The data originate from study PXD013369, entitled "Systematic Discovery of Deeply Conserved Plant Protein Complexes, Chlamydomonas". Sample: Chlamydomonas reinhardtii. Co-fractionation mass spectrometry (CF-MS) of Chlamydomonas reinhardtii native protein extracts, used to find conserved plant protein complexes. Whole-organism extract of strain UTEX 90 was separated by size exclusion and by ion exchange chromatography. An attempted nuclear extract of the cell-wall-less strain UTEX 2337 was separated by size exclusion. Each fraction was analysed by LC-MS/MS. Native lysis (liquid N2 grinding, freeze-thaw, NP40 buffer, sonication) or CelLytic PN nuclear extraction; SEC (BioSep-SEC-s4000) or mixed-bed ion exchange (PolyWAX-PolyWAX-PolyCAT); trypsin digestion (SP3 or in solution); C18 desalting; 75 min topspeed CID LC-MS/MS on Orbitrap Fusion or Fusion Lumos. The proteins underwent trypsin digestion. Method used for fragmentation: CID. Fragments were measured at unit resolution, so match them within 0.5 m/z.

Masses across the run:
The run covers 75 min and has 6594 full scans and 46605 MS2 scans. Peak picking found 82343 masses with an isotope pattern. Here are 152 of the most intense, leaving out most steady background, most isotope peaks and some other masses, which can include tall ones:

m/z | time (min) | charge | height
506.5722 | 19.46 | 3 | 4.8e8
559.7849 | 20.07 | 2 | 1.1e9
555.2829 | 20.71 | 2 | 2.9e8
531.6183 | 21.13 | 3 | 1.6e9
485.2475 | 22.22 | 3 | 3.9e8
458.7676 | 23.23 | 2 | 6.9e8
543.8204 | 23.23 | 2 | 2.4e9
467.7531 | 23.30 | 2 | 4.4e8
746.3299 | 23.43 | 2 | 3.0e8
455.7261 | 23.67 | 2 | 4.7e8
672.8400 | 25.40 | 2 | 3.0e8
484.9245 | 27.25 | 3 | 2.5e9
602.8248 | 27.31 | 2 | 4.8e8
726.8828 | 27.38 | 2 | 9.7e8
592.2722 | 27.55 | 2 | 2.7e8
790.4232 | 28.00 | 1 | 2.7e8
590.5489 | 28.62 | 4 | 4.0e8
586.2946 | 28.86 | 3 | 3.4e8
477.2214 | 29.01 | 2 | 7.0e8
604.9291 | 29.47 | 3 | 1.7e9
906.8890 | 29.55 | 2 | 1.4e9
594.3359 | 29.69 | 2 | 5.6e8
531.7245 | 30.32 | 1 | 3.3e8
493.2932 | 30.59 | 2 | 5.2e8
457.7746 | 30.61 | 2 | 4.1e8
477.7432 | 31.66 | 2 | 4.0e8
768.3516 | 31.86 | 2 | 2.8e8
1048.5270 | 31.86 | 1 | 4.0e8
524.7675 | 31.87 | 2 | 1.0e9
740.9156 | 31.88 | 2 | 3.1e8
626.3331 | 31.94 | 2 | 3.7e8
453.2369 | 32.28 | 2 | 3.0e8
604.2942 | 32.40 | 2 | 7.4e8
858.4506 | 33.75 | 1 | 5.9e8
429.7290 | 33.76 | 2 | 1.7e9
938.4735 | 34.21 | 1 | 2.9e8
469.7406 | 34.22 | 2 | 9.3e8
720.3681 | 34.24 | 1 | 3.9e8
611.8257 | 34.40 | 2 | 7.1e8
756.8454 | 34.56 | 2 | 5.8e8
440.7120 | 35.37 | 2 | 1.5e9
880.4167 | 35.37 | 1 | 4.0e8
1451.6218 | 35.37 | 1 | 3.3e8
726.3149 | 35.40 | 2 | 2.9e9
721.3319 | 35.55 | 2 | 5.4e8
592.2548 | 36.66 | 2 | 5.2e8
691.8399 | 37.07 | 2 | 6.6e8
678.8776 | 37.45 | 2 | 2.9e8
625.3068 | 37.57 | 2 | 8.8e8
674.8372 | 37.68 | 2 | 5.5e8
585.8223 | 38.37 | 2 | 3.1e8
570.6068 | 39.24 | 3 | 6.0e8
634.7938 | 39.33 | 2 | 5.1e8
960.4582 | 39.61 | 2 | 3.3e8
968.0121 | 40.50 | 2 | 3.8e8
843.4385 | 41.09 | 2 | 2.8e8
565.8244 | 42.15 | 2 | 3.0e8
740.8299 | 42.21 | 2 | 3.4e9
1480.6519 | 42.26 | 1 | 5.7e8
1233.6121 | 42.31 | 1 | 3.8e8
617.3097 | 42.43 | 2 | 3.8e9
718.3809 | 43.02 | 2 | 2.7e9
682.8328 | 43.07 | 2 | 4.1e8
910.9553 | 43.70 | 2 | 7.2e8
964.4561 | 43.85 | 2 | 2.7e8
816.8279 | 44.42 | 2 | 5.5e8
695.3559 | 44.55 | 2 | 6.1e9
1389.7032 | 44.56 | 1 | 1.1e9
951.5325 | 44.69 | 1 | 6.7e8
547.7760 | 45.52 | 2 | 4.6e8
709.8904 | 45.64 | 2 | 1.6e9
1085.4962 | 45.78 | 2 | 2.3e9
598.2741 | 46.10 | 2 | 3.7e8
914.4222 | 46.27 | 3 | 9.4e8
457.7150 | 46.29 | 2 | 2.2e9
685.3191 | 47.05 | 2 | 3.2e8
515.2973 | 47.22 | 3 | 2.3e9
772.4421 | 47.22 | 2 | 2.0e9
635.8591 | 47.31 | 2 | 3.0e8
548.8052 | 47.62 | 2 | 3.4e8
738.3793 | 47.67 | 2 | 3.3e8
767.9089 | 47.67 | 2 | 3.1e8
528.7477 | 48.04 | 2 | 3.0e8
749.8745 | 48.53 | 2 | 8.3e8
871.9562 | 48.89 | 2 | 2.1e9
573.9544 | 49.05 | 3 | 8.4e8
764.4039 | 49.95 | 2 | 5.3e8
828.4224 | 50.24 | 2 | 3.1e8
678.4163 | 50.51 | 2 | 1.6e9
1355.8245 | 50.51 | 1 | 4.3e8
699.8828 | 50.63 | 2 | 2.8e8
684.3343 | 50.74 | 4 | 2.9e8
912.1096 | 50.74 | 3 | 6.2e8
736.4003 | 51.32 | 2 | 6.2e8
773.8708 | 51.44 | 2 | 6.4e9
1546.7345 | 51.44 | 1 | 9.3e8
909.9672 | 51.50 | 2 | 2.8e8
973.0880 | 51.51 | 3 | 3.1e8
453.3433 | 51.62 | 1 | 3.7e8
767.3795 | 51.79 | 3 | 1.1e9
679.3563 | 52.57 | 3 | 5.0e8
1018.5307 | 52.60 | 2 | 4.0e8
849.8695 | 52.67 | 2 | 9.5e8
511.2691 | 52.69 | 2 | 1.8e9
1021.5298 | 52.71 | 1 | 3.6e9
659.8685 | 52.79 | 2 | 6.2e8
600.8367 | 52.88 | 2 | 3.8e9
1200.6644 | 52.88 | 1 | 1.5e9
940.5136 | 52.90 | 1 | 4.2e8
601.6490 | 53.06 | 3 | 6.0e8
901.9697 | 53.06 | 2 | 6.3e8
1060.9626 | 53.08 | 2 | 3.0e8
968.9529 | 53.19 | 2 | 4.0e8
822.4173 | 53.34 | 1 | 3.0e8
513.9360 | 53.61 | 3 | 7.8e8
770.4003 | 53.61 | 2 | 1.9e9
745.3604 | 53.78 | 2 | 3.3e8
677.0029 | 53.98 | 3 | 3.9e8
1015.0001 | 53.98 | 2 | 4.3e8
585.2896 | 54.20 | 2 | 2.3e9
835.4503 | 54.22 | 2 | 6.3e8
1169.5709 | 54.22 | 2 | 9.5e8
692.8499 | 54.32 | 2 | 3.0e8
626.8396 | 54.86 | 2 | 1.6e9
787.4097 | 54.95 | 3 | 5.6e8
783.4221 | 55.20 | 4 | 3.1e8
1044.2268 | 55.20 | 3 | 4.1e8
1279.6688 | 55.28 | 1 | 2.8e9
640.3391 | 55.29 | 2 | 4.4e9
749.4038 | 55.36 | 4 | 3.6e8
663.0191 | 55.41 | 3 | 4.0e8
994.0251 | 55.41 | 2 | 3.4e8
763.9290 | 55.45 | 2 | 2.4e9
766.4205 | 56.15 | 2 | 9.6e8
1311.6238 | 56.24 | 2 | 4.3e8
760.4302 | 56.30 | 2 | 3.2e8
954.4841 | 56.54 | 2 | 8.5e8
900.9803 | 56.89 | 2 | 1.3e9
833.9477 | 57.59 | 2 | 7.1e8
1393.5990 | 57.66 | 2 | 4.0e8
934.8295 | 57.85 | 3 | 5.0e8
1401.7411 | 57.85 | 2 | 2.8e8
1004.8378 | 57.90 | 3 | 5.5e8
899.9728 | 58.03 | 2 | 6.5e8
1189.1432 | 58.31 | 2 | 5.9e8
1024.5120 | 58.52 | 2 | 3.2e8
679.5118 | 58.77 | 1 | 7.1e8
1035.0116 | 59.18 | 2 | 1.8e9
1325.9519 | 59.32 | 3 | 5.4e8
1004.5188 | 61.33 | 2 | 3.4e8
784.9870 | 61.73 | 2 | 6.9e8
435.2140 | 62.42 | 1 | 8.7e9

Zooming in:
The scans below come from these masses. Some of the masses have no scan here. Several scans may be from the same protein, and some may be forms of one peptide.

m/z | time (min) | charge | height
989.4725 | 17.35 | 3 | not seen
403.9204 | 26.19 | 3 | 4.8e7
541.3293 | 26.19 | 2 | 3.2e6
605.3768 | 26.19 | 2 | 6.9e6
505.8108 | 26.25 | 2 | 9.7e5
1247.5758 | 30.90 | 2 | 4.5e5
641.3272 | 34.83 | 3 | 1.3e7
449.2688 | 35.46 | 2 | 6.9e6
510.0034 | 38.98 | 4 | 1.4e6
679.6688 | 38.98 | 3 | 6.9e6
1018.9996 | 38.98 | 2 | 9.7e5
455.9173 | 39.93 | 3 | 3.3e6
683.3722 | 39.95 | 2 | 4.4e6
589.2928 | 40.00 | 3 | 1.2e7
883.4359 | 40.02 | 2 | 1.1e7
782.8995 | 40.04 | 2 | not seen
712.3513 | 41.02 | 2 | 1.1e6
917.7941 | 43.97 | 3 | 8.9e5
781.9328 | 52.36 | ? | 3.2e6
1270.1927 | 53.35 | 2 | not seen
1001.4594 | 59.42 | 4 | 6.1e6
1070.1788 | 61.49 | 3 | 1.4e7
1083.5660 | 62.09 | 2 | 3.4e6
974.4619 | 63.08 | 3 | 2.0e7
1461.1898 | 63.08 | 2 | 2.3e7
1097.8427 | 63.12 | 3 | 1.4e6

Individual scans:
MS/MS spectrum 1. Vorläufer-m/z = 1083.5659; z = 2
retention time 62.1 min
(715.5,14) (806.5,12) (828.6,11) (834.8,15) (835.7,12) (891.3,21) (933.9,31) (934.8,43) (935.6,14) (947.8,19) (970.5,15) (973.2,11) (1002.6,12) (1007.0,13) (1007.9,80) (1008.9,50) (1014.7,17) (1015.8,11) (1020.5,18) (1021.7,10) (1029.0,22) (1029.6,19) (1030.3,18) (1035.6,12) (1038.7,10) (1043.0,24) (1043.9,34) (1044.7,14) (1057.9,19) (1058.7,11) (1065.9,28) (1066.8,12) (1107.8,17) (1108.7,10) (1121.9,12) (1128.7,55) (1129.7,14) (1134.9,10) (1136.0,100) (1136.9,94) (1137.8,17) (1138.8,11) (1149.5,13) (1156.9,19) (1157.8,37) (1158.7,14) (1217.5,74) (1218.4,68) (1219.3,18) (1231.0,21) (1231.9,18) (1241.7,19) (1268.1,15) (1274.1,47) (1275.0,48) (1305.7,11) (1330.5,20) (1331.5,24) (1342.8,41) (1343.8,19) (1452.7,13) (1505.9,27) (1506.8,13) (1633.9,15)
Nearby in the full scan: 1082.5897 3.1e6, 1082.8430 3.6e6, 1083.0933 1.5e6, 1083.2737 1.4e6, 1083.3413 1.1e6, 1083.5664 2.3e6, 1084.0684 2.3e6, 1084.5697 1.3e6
Shortlist:
1) EAGFQQYTINWLNLLVEK [0.90]
Source protein: ATP synthase delta chain, chloroplastic (ATPD, Q42687)
Assignments: y(6) at 715.5, b(7)-H2O at 806.5, y(7) at 828.6, y(8) at 1014.7, y(8) M+1 at 1015.8, b(9)-H2O at 1020.5, b(9)-H2O M+1 at 1021.7, b(9) at 1038.7, y(9) at 1128.7, y(9) M+1 at 1129.7, y(10) at 1241.7, y(11) at 1342.8, y(11) M+1 at 1343.8, y(12) at 1505.9, y(12) M+1 at 1506.8, y(13) at 1633.9

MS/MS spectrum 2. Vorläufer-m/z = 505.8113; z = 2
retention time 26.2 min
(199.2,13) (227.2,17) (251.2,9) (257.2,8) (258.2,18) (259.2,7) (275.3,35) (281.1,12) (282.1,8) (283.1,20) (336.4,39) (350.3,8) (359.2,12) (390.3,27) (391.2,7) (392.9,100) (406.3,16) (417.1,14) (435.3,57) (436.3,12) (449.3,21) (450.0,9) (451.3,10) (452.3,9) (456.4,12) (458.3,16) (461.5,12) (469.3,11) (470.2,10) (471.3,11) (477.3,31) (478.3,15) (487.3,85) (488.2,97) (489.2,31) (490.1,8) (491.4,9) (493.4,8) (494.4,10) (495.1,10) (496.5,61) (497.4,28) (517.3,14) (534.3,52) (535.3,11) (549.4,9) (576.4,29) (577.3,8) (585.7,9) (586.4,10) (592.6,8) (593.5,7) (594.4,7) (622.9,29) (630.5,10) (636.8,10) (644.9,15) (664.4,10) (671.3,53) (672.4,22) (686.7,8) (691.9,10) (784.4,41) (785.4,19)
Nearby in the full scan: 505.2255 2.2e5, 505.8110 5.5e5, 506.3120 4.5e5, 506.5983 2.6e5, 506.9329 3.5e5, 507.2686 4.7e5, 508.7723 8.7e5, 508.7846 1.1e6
Shortlist:
1) IIIHVPYR [0.99]
Source protein: 40S ribosomal protein S7 (CHLRE_12g498900v5, A8JGI9)
Assignments: a(2) at 199.2, b(2) at 227.2, y(5)++ at 336.4, y(6)++ at 392.9, y(3) at 435.3, y(3) M+1 at 436.3, y(7)++ or a(4) at 449.3, b(4) at 477.3, parent-H2O++ at 496.5, y(4)-NH3 at 517.3, y(4) at 534.3, y(4) M+1 at 535.3, b(5) at 576.4, b(5) M+1 at 577.3, y(5) at 671.3, y(5) M+1 at 672.4, y(6) at 784.4, y(6) M+1 at 785.4

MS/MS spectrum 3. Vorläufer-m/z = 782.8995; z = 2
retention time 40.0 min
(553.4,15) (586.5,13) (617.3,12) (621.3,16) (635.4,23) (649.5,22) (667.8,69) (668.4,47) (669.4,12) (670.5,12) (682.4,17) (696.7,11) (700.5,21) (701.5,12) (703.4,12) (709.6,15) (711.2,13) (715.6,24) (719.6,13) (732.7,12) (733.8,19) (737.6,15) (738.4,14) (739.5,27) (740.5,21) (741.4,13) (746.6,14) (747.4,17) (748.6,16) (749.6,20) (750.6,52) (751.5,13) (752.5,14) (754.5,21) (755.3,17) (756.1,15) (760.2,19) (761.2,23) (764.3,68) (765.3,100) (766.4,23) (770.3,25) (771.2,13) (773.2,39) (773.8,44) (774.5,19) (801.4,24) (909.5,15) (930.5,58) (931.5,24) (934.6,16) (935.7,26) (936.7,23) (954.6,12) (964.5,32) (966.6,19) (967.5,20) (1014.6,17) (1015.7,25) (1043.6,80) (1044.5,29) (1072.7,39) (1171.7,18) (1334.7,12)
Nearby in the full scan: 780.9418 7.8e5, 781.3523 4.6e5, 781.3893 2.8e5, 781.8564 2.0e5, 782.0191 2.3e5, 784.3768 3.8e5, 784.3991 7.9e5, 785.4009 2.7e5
Shortlist:
1) TEYKLETFGSVYK [0.99]
Source protein: 40S ribosomal protein S7 (CHLRE_12g498900v5, A8JGI9)
Assignments: y(5) at 553.4, y(10)++ at 586.5, b(5)-H2O at 617.3, b(5) at 635.4, y(11)++ at 667.8, y(6)-H2O at 682.4, y(6) at 700.5, y(6) M+1 at 701.5, b(6)-NH3 at 747.4, b(6) at 764.3, parent-H2O++ at 773.8, y(7) at 801.4, y(8) at 930.5, y(8) M+1 at 931.5, y(9) at 1043.6, y(9) M+1 at 1044.5, y(10) at 1171.7, y(11) at 1334.7

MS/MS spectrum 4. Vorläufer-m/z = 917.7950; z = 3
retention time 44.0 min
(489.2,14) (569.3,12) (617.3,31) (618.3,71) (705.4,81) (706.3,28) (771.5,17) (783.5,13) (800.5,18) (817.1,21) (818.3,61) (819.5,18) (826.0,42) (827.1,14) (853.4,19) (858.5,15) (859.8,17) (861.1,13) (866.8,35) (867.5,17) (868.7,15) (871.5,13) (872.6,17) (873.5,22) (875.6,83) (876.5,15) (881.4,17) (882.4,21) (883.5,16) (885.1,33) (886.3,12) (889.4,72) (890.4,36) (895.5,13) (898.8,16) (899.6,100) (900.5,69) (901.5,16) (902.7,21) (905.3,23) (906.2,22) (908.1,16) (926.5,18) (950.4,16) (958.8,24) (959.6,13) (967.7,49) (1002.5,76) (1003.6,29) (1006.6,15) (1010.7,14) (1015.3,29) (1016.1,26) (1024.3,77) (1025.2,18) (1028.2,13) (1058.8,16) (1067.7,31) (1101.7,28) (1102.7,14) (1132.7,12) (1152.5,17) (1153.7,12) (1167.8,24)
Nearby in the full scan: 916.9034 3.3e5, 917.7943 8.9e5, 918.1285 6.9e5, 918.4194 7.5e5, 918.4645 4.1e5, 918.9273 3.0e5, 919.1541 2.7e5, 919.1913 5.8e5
Shortlist:
1) NQTLEHTVTQQQNQVLALSEANER [0.90]
Source protein: Lebercilin domain-containing protein (CHLRE_14g612750v5, A0A2K3CXC7)
Assignments: y(4) at 489.2, b(5)-NH3 at 569.3, y(5) at 618.3, y(6) at 705.4, y(14)++ at 800.5, y(7) at 818.3, y(7) M+1 at 819.5, b(14)++ at 826.0, b(15)++ at 875.6, y(8) at 889.4, y(8) M+1 at 890.4, a(8) at 895.5, b(17)++ at 967.7, y(9) at 1002.5, y(9) M+1 at 1003.6, y(18)++ or b(18)-H2O++ at 1015.3, b(18)++ at 1024.3, b(19)-H2O++ at 1058.8, b(19)++ at 1067.7, y(10) at 1101.7, y(10) M+1 at 1102.7, b(10) at 1152.5, b(10) M+1 at 1153.7, b(21)++ at 1167.8

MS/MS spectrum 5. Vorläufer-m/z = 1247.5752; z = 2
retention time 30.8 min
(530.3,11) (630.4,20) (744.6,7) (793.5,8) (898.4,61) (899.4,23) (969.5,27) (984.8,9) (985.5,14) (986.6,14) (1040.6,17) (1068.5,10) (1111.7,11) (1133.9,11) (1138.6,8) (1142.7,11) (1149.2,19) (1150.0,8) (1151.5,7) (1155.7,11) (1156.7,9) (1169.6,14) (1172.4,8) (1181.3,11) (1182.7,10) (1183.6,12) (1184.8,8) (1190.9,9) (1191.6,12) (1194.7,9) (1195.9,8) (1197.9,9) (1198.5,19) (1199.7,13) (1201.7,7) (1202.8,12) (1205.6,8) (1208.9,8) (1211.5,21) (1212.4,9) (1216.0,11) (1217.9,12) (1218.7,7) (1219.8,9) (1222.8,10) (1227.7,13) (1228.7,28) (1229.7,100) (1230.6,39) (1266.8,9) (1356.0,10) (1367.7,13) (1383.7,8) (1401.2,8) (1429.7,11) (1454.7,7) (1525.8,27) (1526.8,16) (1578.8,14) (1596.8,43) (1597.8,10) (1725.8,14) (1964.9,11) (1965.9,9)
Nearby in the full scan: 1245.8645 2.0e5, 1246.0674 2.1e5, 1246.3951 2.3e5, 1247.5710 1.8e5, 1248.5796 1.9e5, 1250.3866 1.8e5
Shortlist:
1) LPGGGGAGSDEAGTGAGAAAAPAAEPEER [0.90]
Source protein: Lebercilin domain-containing protein (CHLRE_14g612750v5, A0A2K3CXC7)
Assignments: y(4) at 530.3, b(11) or y(8) at 898.4, b(12) or y(9) at 969.5, y(10) at 1040.6, y(11) at 1111.7, y(27)++ at 1142.7, y(12) at 1182.7, y(15) at 1367.7, b(18) at 1383.7, b(19) at 1454.7, y(17) or b(20) at 1525.8, y(18)-H2O or b(21)-H2O at 1578.8, y(18) at 1596.8, y(18) M+1 at 1597.8, y(19) at 1725.8, b(25) at 1964.9, b(25) M+1 at 1965.9

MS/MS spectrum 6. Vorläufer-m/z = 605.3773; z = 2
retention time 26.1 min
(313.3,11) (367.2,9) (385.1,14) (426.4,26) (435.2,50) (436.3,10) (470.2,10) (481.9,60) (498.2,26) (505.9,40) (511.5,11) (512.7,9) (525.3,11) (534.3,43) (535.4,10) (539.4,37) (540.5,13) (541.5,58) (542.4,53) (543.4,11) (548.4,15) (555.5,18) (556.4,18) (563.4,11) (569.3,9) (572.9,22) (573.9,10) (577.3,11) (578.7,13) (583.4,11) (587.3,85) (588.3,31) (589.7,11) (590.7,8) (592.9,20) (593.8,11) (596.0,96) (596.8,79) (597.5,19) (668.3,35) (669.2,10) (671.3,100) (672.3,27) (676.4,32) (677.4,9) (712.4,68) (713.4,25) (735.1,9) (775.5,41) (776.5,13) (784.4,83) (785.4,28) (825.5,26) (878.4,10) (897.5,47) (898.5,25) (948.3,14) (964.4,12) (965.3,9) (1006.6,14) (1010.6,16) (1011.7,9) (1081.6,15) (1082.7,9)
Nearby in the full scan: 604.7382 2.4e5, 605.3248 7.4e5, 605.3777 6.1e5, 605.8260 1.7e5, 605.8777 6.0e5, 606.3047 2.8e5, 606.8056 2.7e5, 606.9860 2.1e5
Compared with scan 2, the neutral mass is about 199.13 Da heavier. Recurring here: that scan's y(3), y(4), y(5) and y(6). Shifted by that mass: scan 2's b(2) to 426.4 (b(4) here), b(4) to 676.4 (b(6) here), b(5) to 775.5 (b(7) here).
Shortlist:
1) KAIIIHVPYR [0.99]
Source protein: 40S ribosomal protein S7 (CHLRE_12g498900v5, A8JGI9)
Assignments: b(3) at 313.3, b(4) at 426.4, y(3) at 435.2, y(3) M+1 at 436.3, y(8)++ at 505.9, y(4) at 534.3, y(4) M+1 at 535.4, b(5) at 539.4, b(5) M+1 at 540.5, y(9)++ at 541.5, y(5) at 671.3, y(5) M+1 at 672.3, b(6) at 676.4, b(6) M+1 at 677.4, b(7) at 775.5, b(7) M+1 at 776.5, y(6) at 784.4, y(6) M+1 at 785.4, y(7) at 897.5, y(7) M+1 at 898.5, y(8) at 1010.6, y(8) M+1 at 1011.7, y(9) at 1081.6, y(9) M+1 at 1082.7

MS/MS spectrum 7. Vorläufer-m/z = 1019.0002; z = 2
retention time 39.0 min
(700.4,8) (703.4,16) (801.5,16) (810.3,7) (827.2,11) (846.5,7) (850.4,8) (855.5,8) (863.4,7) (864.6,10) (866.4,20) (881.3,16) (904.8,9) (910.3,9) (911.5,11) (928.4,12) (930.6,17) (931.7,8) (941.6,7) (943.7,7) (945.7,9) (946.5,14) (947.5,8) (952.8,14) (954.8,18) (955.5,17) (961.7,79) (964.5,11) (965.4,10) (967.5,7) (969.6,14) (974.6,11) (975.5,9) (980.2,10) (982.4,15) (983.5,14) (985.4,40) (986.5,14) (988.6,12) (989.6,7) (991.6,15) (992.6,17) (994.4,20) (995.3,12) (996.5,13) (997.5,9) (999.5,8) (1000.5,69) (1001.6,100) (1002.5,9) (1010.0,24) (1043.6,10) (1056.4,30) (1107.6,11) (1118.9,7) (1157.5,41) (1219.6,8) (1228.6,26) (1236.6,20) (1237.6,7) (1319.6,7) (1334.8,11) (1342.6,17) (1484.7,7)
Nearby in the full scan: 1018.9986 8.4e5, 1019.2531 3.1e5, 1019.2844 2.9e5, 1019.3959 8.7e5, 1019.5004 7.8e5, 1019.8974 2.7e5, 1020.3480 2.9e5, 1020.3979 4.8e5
Against scan 3, the neutral mass is about 472.20 Da heavier. Recurring here: that scan's y(6), y(7), y(8), y(9) and y(11). Shifted by that mass: that scan's b(5) to 1107.6 (b(9) here), b(6) to 1236.6 (b(10) here).
Shortlist:
1) DRNSTEYKLETFGSVYK [0.99]
Source protein: 40S ribosomal protein S7 (CHLRE_12g498900v5, A8JGI9)
Assignments: y(6) at 700.4, b(6) at 703.4, y(7) at 801.5, b(7) at 866.4, y(8) at 930.6, y(8) M+1 at 931.7, y(16)++ at 961.7, b(8) at 994.4, b(8) M+1 at 995.3, parent-H2O++ at 1010.0, y(9) at 1043.6, b(9) at 1107.6, b(10)-NH3 at 1219.6, b(10) at 1236.6, b(10) M+1 at 1237.6, b(11)-H2O at 1319.6, y(11) at 1334.8, b(12) at 1484.7

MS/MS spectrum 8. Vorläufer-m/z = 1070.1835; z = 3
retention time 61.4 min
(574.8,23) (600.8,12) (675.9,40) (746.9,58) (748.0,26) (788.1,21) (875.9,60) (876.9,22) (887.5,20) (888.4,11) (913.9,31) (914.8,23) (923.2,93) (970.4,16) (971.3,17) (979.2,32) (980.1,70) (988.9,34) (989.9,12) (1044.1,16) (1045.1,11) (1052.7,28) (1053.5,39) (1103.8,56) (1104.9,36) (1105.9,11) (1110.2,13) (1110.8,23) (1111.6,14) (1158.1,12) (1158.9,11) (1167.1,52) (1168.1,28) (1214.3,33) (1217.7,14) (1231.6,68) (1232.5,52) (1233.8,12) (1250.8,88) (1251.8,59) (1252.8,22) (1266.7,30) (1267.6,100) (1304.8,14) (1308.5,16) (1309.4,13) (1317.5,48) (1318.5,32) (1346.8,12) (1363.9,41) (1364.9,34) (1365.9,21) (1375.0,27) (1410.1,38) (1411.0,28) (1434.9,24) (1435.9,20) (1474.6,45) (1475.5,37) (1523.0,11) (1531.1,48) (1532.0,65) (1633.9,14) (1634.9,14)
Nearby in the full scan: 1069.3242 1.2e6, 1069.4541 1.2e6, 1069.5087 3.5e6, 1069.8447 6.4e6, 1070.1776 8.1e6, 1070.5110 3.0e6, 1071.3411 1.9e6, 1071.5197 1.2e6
Shortlist:
1) ERGQEPDEFEEQ[Deamidated]VAQALFDLEATNAELK with an M+1 precursor [0.65]
2) ERGQ[Deamidated]EPDEFEEQVAQALFDLEATNAELK with an M+1 precursor [0.15]
3) ERGQEPDEFEEQVAQ[Deamidated]ALFDLEATNAELK with an M+1 precursor [0.05]
Source protein: 40S ribosomal protein S7 (CHLRE_12g498900v5, A8JGI9)
Assignments under the best match: y(7) at 746.9, y(7) M+1 at 748.0, b(13)++ at 788.1, y(8) at 875.9, y(8) M+1 at 876.9, b(15)++ at 887.5, b(16)++ at 923.2, y(9) at 988.9, y(9) M+1 at 989.9, y(10) at 1103.8, y(10) M+1 at 1104.9, b(19)++ at 1110.8, b(20)++ at 1167.1, b(10) at 1217.7, b(21)++ at 1231.6, y(11) at 1250.8, y(11) M+1 at 1251.8, y(23)++ at 1304.8, b(11) at 1346.8, y(12) at 1363.9, y(12) M+1 at 1364.9, b(24)++ at 1375.0, y(13) at 1434.9, y(13) M+1 at 1435.9, y(15) at 1633.9, y(15) M+1 at 1634.9

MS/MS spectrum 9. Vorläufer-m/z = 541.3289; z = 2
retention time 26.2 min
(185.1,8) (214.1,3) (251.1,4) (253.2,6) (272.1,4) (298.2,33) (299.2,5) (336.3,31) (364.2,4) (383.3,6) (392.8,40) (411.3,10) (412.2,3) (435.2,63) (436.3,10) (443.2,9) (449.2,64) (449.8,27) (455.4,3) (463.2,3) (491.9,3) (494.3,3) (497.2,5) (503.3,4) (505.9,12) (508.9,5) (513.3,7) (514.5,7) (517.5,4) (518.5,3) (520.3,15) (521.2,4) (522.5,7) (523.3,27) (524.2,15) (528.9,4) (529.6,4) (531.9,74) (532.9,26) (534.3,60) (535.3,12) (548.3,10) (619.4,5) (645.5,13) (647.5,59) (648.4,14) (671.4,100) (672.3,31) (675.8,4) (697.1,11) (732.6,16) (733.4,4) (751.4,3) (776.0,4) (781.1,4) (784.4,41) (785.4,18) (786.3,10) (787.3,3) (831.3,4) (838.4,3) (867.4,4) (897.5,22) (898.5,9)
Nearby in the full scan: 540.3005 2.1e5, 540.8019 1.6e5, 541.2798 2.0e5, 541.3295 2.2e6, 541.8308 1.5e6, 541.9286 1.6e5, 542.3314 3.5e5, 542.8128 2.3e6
Relative to scan 2, this peptide measures about 71.04 Da heavier. Shared peaks include that scan's y(3), y(4), y(5), y(5)++, y(6) and y(6)++. Shifted by that mass: scan 2's b(2) to 298.2 (b(3) here), b(4) to 548.3 (b(5) here), b(5) to 647.5 (b(6) here).
Shortlist:
1) AIIIHVPYR [0.99]
Source protein: 40S ribosomal protein S7 (CHLRE_12g498900v5, A8JGI9)
Assignments: b(2) at 185.1, b(3) at 298.2, y(5)++ at 336.3, a(4) at 383.3, y(6)++ at 392.8, b(4) at 411.3, b(4) M+1 at 412.2, y(3) at 435.2, y(3) M+1 at 436.3, y(7)++ at 449.2, y(8)++ at 505.9, a(5) at 520.3, parent-H2O++ at 531.9, y(4) at 534.3, y(4) M+1 at 535.3, b(5) at 548.3, a(6) at 619.4, b(6) at 647.5, b(6) M+1 at 648.4, y(5) at 671.4, y(5) M+1 at 672.3, y(6) at 784.4, y(6) M+1 at 785.4, y(7) at 897.5, y(7) M+1 at 898.5

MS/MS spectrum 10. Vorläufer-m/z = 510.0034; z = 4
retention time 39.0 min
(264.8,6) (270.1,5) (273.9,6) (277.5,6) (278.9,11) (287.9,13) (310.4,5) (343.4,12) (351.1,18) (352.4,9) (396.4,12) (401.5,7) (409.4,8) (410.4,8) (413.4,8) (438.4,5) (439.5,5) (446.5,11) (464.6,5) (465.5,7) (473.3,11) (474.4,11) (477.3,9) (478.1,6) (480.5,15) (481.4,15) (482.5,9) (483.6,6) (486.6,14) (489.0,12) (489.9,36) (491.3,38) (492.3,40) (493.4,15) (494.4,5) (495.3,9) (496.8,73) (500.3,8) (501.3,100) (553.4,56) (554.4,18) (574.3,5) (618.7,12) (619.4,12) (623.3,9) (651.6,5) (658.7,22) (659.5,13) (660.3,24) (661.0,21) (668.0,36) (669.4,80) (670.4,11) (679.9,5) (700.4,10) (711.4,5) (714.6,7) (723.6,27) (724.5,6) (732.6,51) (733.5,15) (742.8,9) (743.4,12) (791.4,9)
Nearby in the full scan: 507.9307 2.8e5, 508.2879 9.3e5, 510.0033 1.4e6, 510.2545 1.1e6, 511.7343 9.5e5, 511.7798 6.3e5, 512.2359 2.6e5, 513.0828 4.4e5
Relative to scan 3, this peptide measures about 472.20 Da heavier. Recurring here: that scan's y(5), y(6) and y(11)++.
Shortlist:
1) DRNSTEYKLETFGSVYK [0.99]
Source protein: 40S ribosomal protein S7 (CHLRE_12g498900v5, A8JGI9)
Assignments: b(5)++ at 287.9, b(6)++ at 352.4, y(3) at 409.4, b(4) at 473.3, y(5) at 553.4, b(5) at 574.3, y(11)++ at 668.0, b(11)++ at 669.4, y(6) at 700.4, y(12)++ at 732.6, b(12)++ at 742.8

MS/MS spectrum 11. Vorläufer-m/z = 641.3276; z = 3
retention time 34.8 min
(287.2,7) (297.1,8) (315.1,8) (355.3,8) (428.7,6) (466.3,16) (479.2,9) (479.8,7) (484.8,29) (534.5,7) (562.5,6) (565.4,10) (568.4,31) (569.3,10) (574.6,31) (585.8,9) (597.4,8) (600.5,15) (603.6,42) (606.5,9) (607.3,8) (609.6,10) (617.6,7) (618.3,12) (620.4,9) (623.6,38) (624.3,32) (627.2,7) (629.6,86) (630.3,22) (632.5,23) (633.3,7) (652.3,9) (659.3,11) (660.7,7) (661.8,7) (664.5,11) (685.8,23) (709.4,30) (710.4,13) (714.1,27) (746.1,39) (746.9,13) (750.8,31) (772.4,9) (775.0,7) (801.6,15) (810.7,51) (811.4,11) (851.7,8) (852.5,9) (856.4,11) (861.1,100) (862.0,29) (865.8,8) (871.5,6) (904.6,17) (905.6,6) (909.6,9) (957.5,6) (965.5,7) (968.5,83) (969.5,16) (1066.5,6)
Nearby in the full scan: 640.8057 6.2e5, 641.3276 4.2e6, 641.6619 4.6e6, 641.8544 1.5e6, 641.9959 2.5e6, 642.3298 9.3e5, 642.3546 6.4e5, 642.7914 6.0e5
Shortlist:
1) NSTEYKLETFGSVYKR [0.99]
Source protein: 40S ribosomal protein S7 (CHLRE_12g498900v5, A8JGI9)
Assignments: y(6)++ at 355.3, y(7)++ at 428.7, y(3) at 466.3, y(8)++ at 479.2, y(4) at 565.4, y(14)+++ at 574.6, y(10)++ at 600.5, y(15)+++ at 603.6, y(5) at 652.3, y(11)++ at 664.5, y(6) at 709.4, y(6) M+1 at 710.4, y(12)++ at 746.1, b(14)-H2O++ or y(13)-H2O++ at 801.6, y(13)++ or b(14)++ at 810.7, y(7) at 856.4, y(14)++ at 861.1, y(15)++ at 904.6, y(8) at 957.5, b(8) at 965.5, b(9) at 1066.5

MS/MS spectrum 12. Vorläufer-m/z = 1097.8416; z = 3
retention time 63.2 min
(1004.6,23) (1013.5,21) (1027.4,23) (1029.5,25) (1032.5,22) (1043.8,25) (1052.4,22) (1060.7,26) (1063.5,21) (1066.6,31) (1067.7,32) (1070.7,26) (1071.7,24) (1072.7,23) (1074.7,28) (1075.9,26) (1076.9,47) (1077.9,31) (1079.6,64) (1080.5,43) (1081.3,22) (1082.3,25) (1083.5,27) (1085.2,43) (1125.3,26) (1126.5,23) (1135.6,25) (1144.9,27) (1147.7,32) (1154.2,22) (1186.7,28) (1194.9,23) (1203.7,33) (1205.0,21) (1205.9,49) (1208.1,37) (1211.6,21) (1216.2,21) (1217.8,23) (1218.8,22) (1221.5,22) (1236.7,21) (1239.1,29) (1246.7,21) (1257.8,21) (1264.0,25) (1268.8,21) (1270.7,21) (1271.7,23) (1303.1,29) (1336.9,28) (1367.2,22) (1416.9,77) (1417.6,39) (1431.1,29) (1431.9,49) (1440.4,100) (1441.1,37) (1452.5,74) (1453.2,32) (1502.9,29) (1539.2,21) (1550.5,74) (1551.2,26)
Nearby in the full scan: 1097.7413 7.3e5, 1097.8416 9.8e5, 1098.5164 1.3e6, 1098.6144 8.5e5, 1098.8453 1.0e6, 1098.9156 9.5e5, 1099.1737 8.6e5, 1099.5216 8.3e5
Shortlist:
1) LSLVPEIC[Carbamidomethyl]EC[Carbamidomethyl]FEDLYC[Carbamidomethyl]QMTDTQVATLR [0.60]
Source protein: ATP synthase delta chain, chloroplastic (ATPD, Q42687), if the peptide is right
Assignments: y(9) at 1004.6, y(10) at 1135.6, b(19)++ at 1194.9, y(20)++ at 1270.7, b(21)++ at 1303.1, b(22)++ at 1367.2, b(23)++ at 1416.9, y(23)++ at 1440.4, b(24)++ at 1452.5, b(25)++ at 1502.9

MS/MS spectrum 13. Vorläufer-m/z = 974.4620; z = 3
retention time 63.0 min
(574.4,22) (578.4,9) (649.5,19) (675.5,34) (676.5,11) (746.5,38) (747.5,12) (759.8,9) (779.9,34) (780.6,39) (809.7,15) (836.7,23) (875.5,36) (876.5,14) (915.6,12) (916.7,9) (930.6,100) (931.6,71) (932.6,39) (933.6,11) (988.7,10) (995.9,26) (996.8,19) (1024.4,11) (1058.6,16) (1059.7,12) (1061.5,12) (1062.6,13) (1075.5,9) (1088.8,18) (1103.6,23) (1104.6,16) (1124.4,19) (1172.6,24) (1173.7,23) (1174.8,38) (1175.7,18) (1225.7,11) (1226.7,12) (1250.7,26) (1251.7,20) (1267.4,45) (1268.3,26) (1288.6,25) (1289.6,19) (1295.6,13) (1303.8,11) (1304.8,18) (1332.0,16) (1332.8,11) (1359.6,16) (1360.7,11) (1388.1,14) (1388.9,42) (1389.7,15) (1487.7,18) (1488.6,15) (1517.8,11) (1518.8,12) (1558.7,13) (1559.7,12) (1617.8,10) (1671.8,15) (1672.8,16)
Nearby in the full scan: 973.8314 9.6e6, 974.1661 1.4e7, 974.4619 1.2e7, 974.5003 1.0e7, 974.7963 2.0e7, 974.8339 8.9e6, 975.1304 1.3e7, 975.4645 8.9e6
Shortlist:
1) GQEPDEFEEQVAQALFDLEATNAELK [0.99]
Source protein: 40S ribosomal protein S7 (CHLRE_12g498900v5, A8JGI9)
Assignments: y(5) at 574.4, y(6) at 675.5, y(6) M+1 at 676.5, y(7) at 746.5, y(7) M+1 at 747.5, b(14)++ at 779.9, b(15)++ at 836.7, y(8) at 875.5, y(8) M+1 at 876.5, y(9) at 988.7, y(18)++ at 995.9, b(18)++ at 1024.4, b(9) at 1061.5, b(19)++ at 1088.8, y(10) at 1103.6, y(10) M+1 at 1104.6, b(20)++ at 1124.4, b(21)++ at 1174.8, y(11) at 1250.7, y(11) M+1 at 1251.7, b(23)++ at 1267.4, b(11) at 1288.6, b(11) M+1 at 1289.6, b(24)++ at 1332.0, b(12) at 1359.6, b(12) M+1 at 1360.7, b(13) at 1487.7, b(13) M+1 at 1488.6, b(14) at 1558.7, b(14) M+1 at 1559.7, b(15) at 1671.8, b(15) M+1 at 1672.8

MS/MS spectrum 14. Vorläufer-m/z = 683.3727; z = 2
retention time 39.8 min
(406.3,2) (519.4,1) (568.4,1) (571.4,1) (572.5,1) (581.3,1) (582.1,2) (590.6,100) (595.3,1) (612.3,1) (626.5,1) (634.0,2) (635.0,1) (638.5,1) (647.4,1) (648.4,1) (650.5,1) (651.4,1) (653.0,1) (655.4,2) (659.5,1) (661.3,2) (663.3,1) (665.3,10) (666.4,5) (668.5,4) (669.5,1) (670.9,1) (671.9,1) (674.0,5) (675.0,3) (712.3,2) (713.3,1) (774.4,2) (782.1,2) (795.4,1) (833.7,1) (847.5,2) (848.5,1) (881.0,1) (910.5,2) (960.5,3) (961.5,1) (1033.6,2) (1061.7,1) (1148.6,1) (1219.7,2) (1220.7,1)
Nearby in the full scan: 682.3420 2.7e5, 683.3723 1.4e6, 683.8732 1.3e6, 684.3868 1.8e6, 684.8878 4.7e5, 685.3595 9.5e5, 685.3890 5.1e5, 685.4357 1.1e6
Shortlist:
1) ADLRDLYITSAK [0.99]
Source protein: 40S ribosomal protein S7 (CHLRE_12g498900v5, A8JGI9)
Assignments: y(10)++ at 590.6, y(6)-NH3 at 665.3, b(7) at 847.5, b(7) M+1 at 848.5, b(8) at 960.5, b(8) M+1 at 961.5, b(11) at 1219.7, b(11) M+1 at 1220.7

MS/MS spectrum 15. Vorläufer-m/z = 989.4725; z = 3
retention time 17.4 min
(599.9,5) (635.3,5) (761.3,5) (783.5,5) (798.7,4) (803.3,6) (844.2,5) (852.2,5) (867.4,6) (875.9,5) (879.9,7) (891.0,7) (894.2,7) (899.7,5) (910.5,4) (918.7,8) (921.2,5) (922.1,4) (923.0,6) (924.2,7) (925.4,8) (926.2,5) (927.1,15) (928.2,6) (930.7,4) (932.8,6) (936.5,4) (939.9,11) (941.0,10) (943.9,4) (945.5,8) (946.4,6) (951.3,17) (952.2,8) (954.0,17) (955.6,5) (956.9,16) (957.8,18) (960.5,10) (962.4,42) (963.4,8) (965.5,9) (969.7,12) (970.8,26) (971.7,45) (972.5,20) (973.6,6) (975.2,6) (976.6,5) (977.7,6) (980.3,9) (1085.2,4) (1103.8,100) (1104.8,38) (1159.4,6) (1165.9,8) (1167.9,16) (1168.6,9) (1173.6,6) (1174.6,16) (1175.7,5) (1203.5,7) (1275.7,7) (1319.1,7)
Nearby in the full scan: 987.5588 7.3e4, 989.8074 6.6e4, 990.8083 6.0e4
Shortlist:
1) NSESGSAQPQQQQQQAAAATRPGSAPSQR [0.90]
Source protein: Uncharacterized protein (CHLRE_09g387208v5, A8J118)
Assignments: b(8) at 761.3, y(18)++ at 927.1, y(9) at 955.6, y(21)++ at 1103.8, y(22)++ at 1167.9

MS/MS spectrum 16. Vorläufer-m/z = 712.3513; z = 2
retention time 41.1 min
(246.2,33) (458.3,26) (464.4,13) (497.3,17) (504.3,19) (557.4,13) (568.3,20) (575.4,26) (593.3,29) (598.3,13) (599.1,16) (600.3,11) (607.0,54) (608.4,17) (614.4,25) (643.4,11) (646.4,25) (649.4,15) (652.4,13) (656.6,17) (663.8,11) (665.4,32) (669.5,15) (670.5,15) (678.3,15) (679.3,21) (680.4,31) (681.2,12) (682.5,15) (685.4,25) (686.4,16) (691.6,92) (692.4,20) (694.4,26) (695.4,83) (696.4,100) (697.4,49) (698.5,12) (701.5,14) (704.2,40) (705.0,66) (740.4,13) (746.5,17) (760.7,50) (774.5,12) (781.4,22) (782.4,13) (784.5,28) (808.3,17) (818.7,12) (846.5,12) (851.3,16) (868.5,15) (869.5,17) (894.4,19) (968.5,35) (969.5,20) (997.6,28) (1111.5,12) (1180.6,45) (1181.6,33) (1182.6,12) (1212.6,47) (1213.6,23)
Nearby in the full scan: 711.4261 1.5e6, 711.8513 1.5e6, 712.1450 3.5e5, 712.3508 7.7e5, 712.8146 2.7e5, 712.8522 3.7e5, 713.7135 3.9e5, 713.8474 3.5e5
Shortlist: not identified

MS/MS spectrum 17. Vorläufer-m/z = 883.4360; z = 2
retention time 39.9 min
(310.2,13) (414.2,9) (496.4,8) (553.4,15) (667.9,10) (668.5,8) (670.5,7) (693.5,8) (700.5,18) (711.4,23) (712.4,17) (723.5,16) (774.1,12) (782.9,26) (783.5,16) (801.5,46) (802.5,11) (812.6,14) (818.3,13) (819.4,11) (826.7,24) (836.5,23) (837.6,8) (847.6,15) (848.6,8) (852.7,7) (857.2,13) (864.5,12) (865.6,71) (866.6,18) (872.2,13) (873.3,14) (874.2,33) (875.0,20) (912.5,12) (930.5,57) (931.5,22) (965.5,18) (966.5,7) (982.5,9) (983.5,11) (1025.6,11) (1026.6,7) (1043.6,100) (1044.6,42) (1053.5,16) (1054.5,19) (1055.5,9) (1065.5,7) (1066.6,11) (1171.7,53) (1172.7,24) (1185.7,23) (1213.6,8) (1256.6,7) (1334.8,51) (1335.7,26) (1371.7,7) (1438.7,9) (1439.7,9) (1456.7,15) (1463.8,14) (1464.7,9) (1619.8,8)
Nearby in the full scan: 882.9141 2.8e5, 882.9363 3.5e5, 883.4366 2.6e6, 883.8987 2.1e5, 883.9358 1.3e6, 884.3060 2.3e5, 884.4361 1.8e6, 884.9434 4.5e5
Relative to scan 11, this peptide measures about 156.10 Da lighter. The peaks in common include scan 11's b(8) and b(9). Shifted by that mass: that scan's y(3) to 310.2 (y(2) here), y(5) to 496.4 (y(4) here), y(6) to 553.4 (y(5) here), y(7) to 700.5 (y(6) here), y(8) to 801.5 (y(7) here).
Shortlist:
1) NSTEYKLETFGSVYK [0.99]
Source protein: 40S ribosomal protein S7 (CHLRE_12g498900v5, A8JGI9)
Assignments: y(2) at 310.2, b(4)-H2O at 414.2, y(4) at 496.4, y(5) at 553.4, y(11)++ at 667.9, b(12)-H2O++ at 670.5, y(6) at 700.5, b(6) at 723.5, y(13)-H2O++ at 774.1, y(13)++ at 782.9, y(7) at 801.5, y(7) M+1 at 802.5, y(14)++ at 826.7, b(7) at 836.5, b(7) M+1 at 837.6, parent-H2O++ at 874.2, y(8)-H2O at 912.5, y(8) at 930.5, y(8) M+1 at 931.5, b(8) at 965.5, b(8) M+1 at 966.5, y(9)-H2O at 1025.6, y(9) at 1043.6, y(9) M+1 at 1044.6, b(9) at 1066.6, y(10) at 1171.7, y(10) M+1 at 1172.7, a(10) at 1185.7, b(10) at 1213.6, y(11) at 1334.8, y(11) M+1 at 1335.7, b(13)-H2O at 1438.7, b(13)-NH3 at 1439.7, b(13) at 1456.7, y(12) at 1463.8, y(12) M+1 at 1464.7, b(14) at 1619.8

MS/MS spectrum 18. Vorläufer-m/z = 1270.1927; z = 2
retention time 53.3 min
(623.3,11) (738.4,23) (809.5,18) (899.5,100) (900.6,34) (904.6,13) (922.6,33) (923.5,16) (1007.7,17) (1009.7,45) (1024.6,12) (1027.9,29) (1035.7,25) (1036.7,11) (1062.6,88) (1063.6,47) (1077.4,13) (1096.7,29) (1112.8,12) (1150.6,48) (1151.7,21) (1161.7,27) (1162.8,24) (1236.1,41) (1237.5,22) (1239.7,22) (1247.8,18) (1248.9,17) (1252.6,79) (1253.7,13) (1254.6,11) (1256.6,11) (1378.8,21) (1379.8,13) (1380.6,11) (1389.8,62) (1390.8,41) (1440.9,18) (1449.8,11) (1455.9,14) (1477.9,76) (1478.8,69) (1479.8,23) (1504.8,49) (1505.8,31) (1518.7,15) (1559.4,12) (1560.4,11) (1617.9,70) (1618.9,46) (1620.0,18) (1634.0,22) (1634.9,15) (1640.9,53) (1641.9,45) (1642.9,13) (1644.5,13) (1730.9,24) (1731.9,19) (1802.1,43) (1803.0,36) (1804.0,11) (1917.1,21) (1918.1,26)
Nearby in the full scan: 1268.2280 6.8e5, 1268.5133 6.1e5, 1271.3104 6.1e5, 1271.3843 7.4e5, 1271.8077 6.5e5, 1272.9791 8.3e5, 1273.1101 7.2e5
Shortlist:
1) TLTAVHDAILDDLVYPTEIVGKR [0.99]
Source protein: 40S ribosomal protein S7 (CHLRE_12g498900v5, A8JGI9)
Assignments: b(6) at 623.3, b(7) at 738.4, b(8) or y(14)++ at 809.5, y(8) at 899.5, y(8) M+1 at 900.6, b(9)-H2O at 904.6, b(9) at 922.6, b(9) M+1 at 923.5, a(10) at 1007.7, y(18)++ at 1027.9, b(10) at 1035.7, b(10) M+1 at 1036.7, y(9) at 1062.6, y(9) M+1 at 1063.6, y(19)++ at 1077.4, y(20)++ at 1112.8, b(11) at 1150.6, b(11) M+1 at 1151.7, y(10) at 1161.7, y(10) M+1 at 1162.8, b(13) at 1378.8, b(13) M+1 at 1379.8, y(12) at 1389.8, y(12) M+1 at 1390.8, b(14) at 1477.9, b(14) M+1 at 1478.8, y(13) at 1504.8, y(13) M+1 at 1505.8, y(14) at 1617.9, y(14) M+1 at 1618.9, b(15) at 1640.9, b(15) M+1 at 1641.9, y(15) at 1730.9, y(15) M+1 at 1731.9, y(16) at 1802.1, y(16) M+1 at 1803.0, y(17) at 1917.1, y(17) M+1 at 1918.1

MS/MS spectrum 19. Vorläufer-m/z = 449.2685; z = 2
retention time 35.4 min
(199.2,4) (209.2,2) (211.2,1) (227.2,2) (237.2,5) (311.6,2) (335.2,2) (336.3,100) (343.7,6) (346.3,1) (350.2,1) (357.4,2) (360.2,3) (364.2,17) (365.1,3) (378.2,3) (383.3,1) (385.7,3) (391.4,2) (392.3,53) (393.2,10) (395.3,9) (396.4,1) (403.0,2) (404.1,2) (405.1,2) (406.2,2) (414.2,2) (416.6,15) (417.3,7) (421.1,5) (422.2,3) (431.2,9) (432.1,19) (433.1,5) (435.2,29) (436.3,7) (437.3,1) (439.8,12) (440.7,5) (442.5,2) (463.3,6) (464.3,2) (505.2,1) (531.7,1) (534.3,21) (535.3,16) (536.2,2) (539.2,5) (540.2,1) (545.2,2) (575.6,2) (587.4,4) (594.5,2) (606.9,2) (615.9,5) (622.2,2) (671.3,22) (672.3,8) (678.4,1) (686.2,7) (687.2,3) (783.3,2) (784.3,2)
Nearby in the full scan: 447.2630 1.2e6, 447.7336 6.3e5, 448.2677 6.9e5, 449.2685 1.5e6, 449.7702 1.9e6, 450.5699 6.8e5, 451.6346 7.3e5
Compared with scan 2, the neutral mass is about 113.09 Da lighter. Recurring here: that scan's y(3), y(4) and y(5). Moved by the same mass: that scan's b(4) to 364.2 (b(3) here), b(5) to 463.3 (b(4) here).
Shortlist:
1) IIHVPYR [0.95]
Source protein: 40S ribosomal protein S7 (CHLRE_12g498900v5, A8JGI9)
Assignments: a(2) at 199.2, b(2)-H2O at 209.2, y(5)++ or a(3) at 336.3, b(3) at 364.2, b(3) M+1 at 365.1, y(3) at 435.2, y(3) M+1 at 436.3, b(4) at 463.3, b(4) M+1 at 464.3, y(4) at 534.3, y(5) at 671.3, y(5) M+1 at 672.3

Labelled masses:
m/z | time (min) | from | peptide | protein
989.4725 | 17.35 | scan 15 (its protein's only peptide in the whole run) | NSESGSAQPQQQQQQAAAATRPGSAPSQR | Uncharacterized protein (A8J118) (rests on one peptide)
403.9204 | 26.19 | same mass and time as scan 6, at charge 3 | KAIIIHVPYR | 40S ribosomal protein S7 (A8JGI9)
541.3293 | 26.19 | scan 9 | AIIIHVPYR | 40S ribosomal protein S7 (A8JGI9)
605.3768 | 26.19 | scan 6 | KAIIIHVPYR | 40S ribosomal protein S7 (A8JGI9)
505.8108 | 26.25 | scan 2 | IIIHVPYR | 40S ribosomal protein S7 (A8JGI9)
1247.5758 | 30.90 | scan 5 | LPGGGGAGSDEAGTGAGAAAAPAAEPEER | Lebercilin domain-containing protein (A0A2K3CXC7)
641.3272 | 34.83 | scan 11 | NSTEYKLETFGSVYKR | 40S ribosomal protein S7 (A8JGI9)
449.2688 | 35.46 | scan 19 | IIHVPYR | 40S ribosomal protein S7 (A8JGI9)
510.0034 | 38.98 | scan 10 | DRNSTEYKLETFGSVYK | 40S ribosomal protein S7 (A8JGI9)
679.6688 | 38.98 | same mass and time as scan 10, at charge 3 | DRNSTEYKLETFGSVYK | 40S ribosomal protein S7 (A8JGI9)
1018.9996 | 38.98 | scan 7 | DRNSTEYKLETFGSVYK | 40S ribosomal protein S7 (A8JGI9)
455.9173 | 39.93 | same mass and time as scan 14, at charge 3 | ADLRDLYITSAK | 40S ribosomal protein S7 (A8JGI9)
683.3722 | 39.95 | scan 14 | ADLRDLYITSAK | 40S ribosomal protein S7 (A8JGI9)
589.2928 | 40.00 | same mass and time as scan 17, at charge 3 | NSTEYKLETFGSVYK | 40S ribosomal protein S7 (A8JGI9)
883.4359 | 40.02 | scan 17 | NSTEYKLETFGSVYK | 40S ribosomal protein S7 (A8JGI9)
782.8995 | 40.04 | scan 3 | TEYKLETFGSVYK | 40S ribosomal protein S7 (A8JGI9)
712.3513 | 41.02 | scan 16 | unknown | -
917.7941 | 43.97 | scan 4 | NQTLEHTVTQQQNQVLALSEANER | Lebercilin domain-containing protein (A0A2K3CXC7)
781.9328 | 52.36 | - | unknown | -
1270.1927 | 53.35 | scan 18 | TLTAVHDAILDDLVYPTEIVGKR | 40S ribosomal protein S7 (A8JGI9)
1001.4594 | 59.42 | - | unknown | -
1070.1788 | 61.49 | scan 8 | ERGQEPDEFEEQ[Deamidated]VAQALFDLEATNAELK with an M+1 precursor (uncertain) | 40S ribosomal protein S7 (A8JGI9)
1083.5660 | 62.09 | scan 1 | EAGFQQYTINWLNLLVEK | ATPD
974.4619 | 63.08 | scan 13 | GQEPDEFEEQVAQALFDLEATNAELK | 40S ribosomal protein S7 (A8JGI9)
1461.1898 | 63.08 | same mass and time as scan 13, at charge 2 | GQEPDEFEEQVAQALFDLEATNAELK | 40S ribosomal protein S7 (A8JGI9)
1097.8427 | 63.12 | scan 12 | LSLVPEIC[Carbamidomethyl]EC[Carbamidomethyl]FEDLYC[Carbamidomethyl]QMTDTQVATLR (uncertain) | ATPD, if the peptide is right

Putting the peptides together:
- Scans 2, 3, 6, 7, 8, 9, 10, 11, 13, 14, 17, 18 and 19: 12 peptides of 40S ribosomal protein S7 (CHLRE_12g498900v5, A8JGI9). These scans cover residues 12-51, 61-70, 120-142 and 161-178 of its 194 residues.
- Scans 4 and 5: 2 peptides of Lebercilin domain-containing protein (CHLRE_14g612750v5, A0A2K3CXC7). These scans cover residues 147-170 and 283-311 of its 589 residues.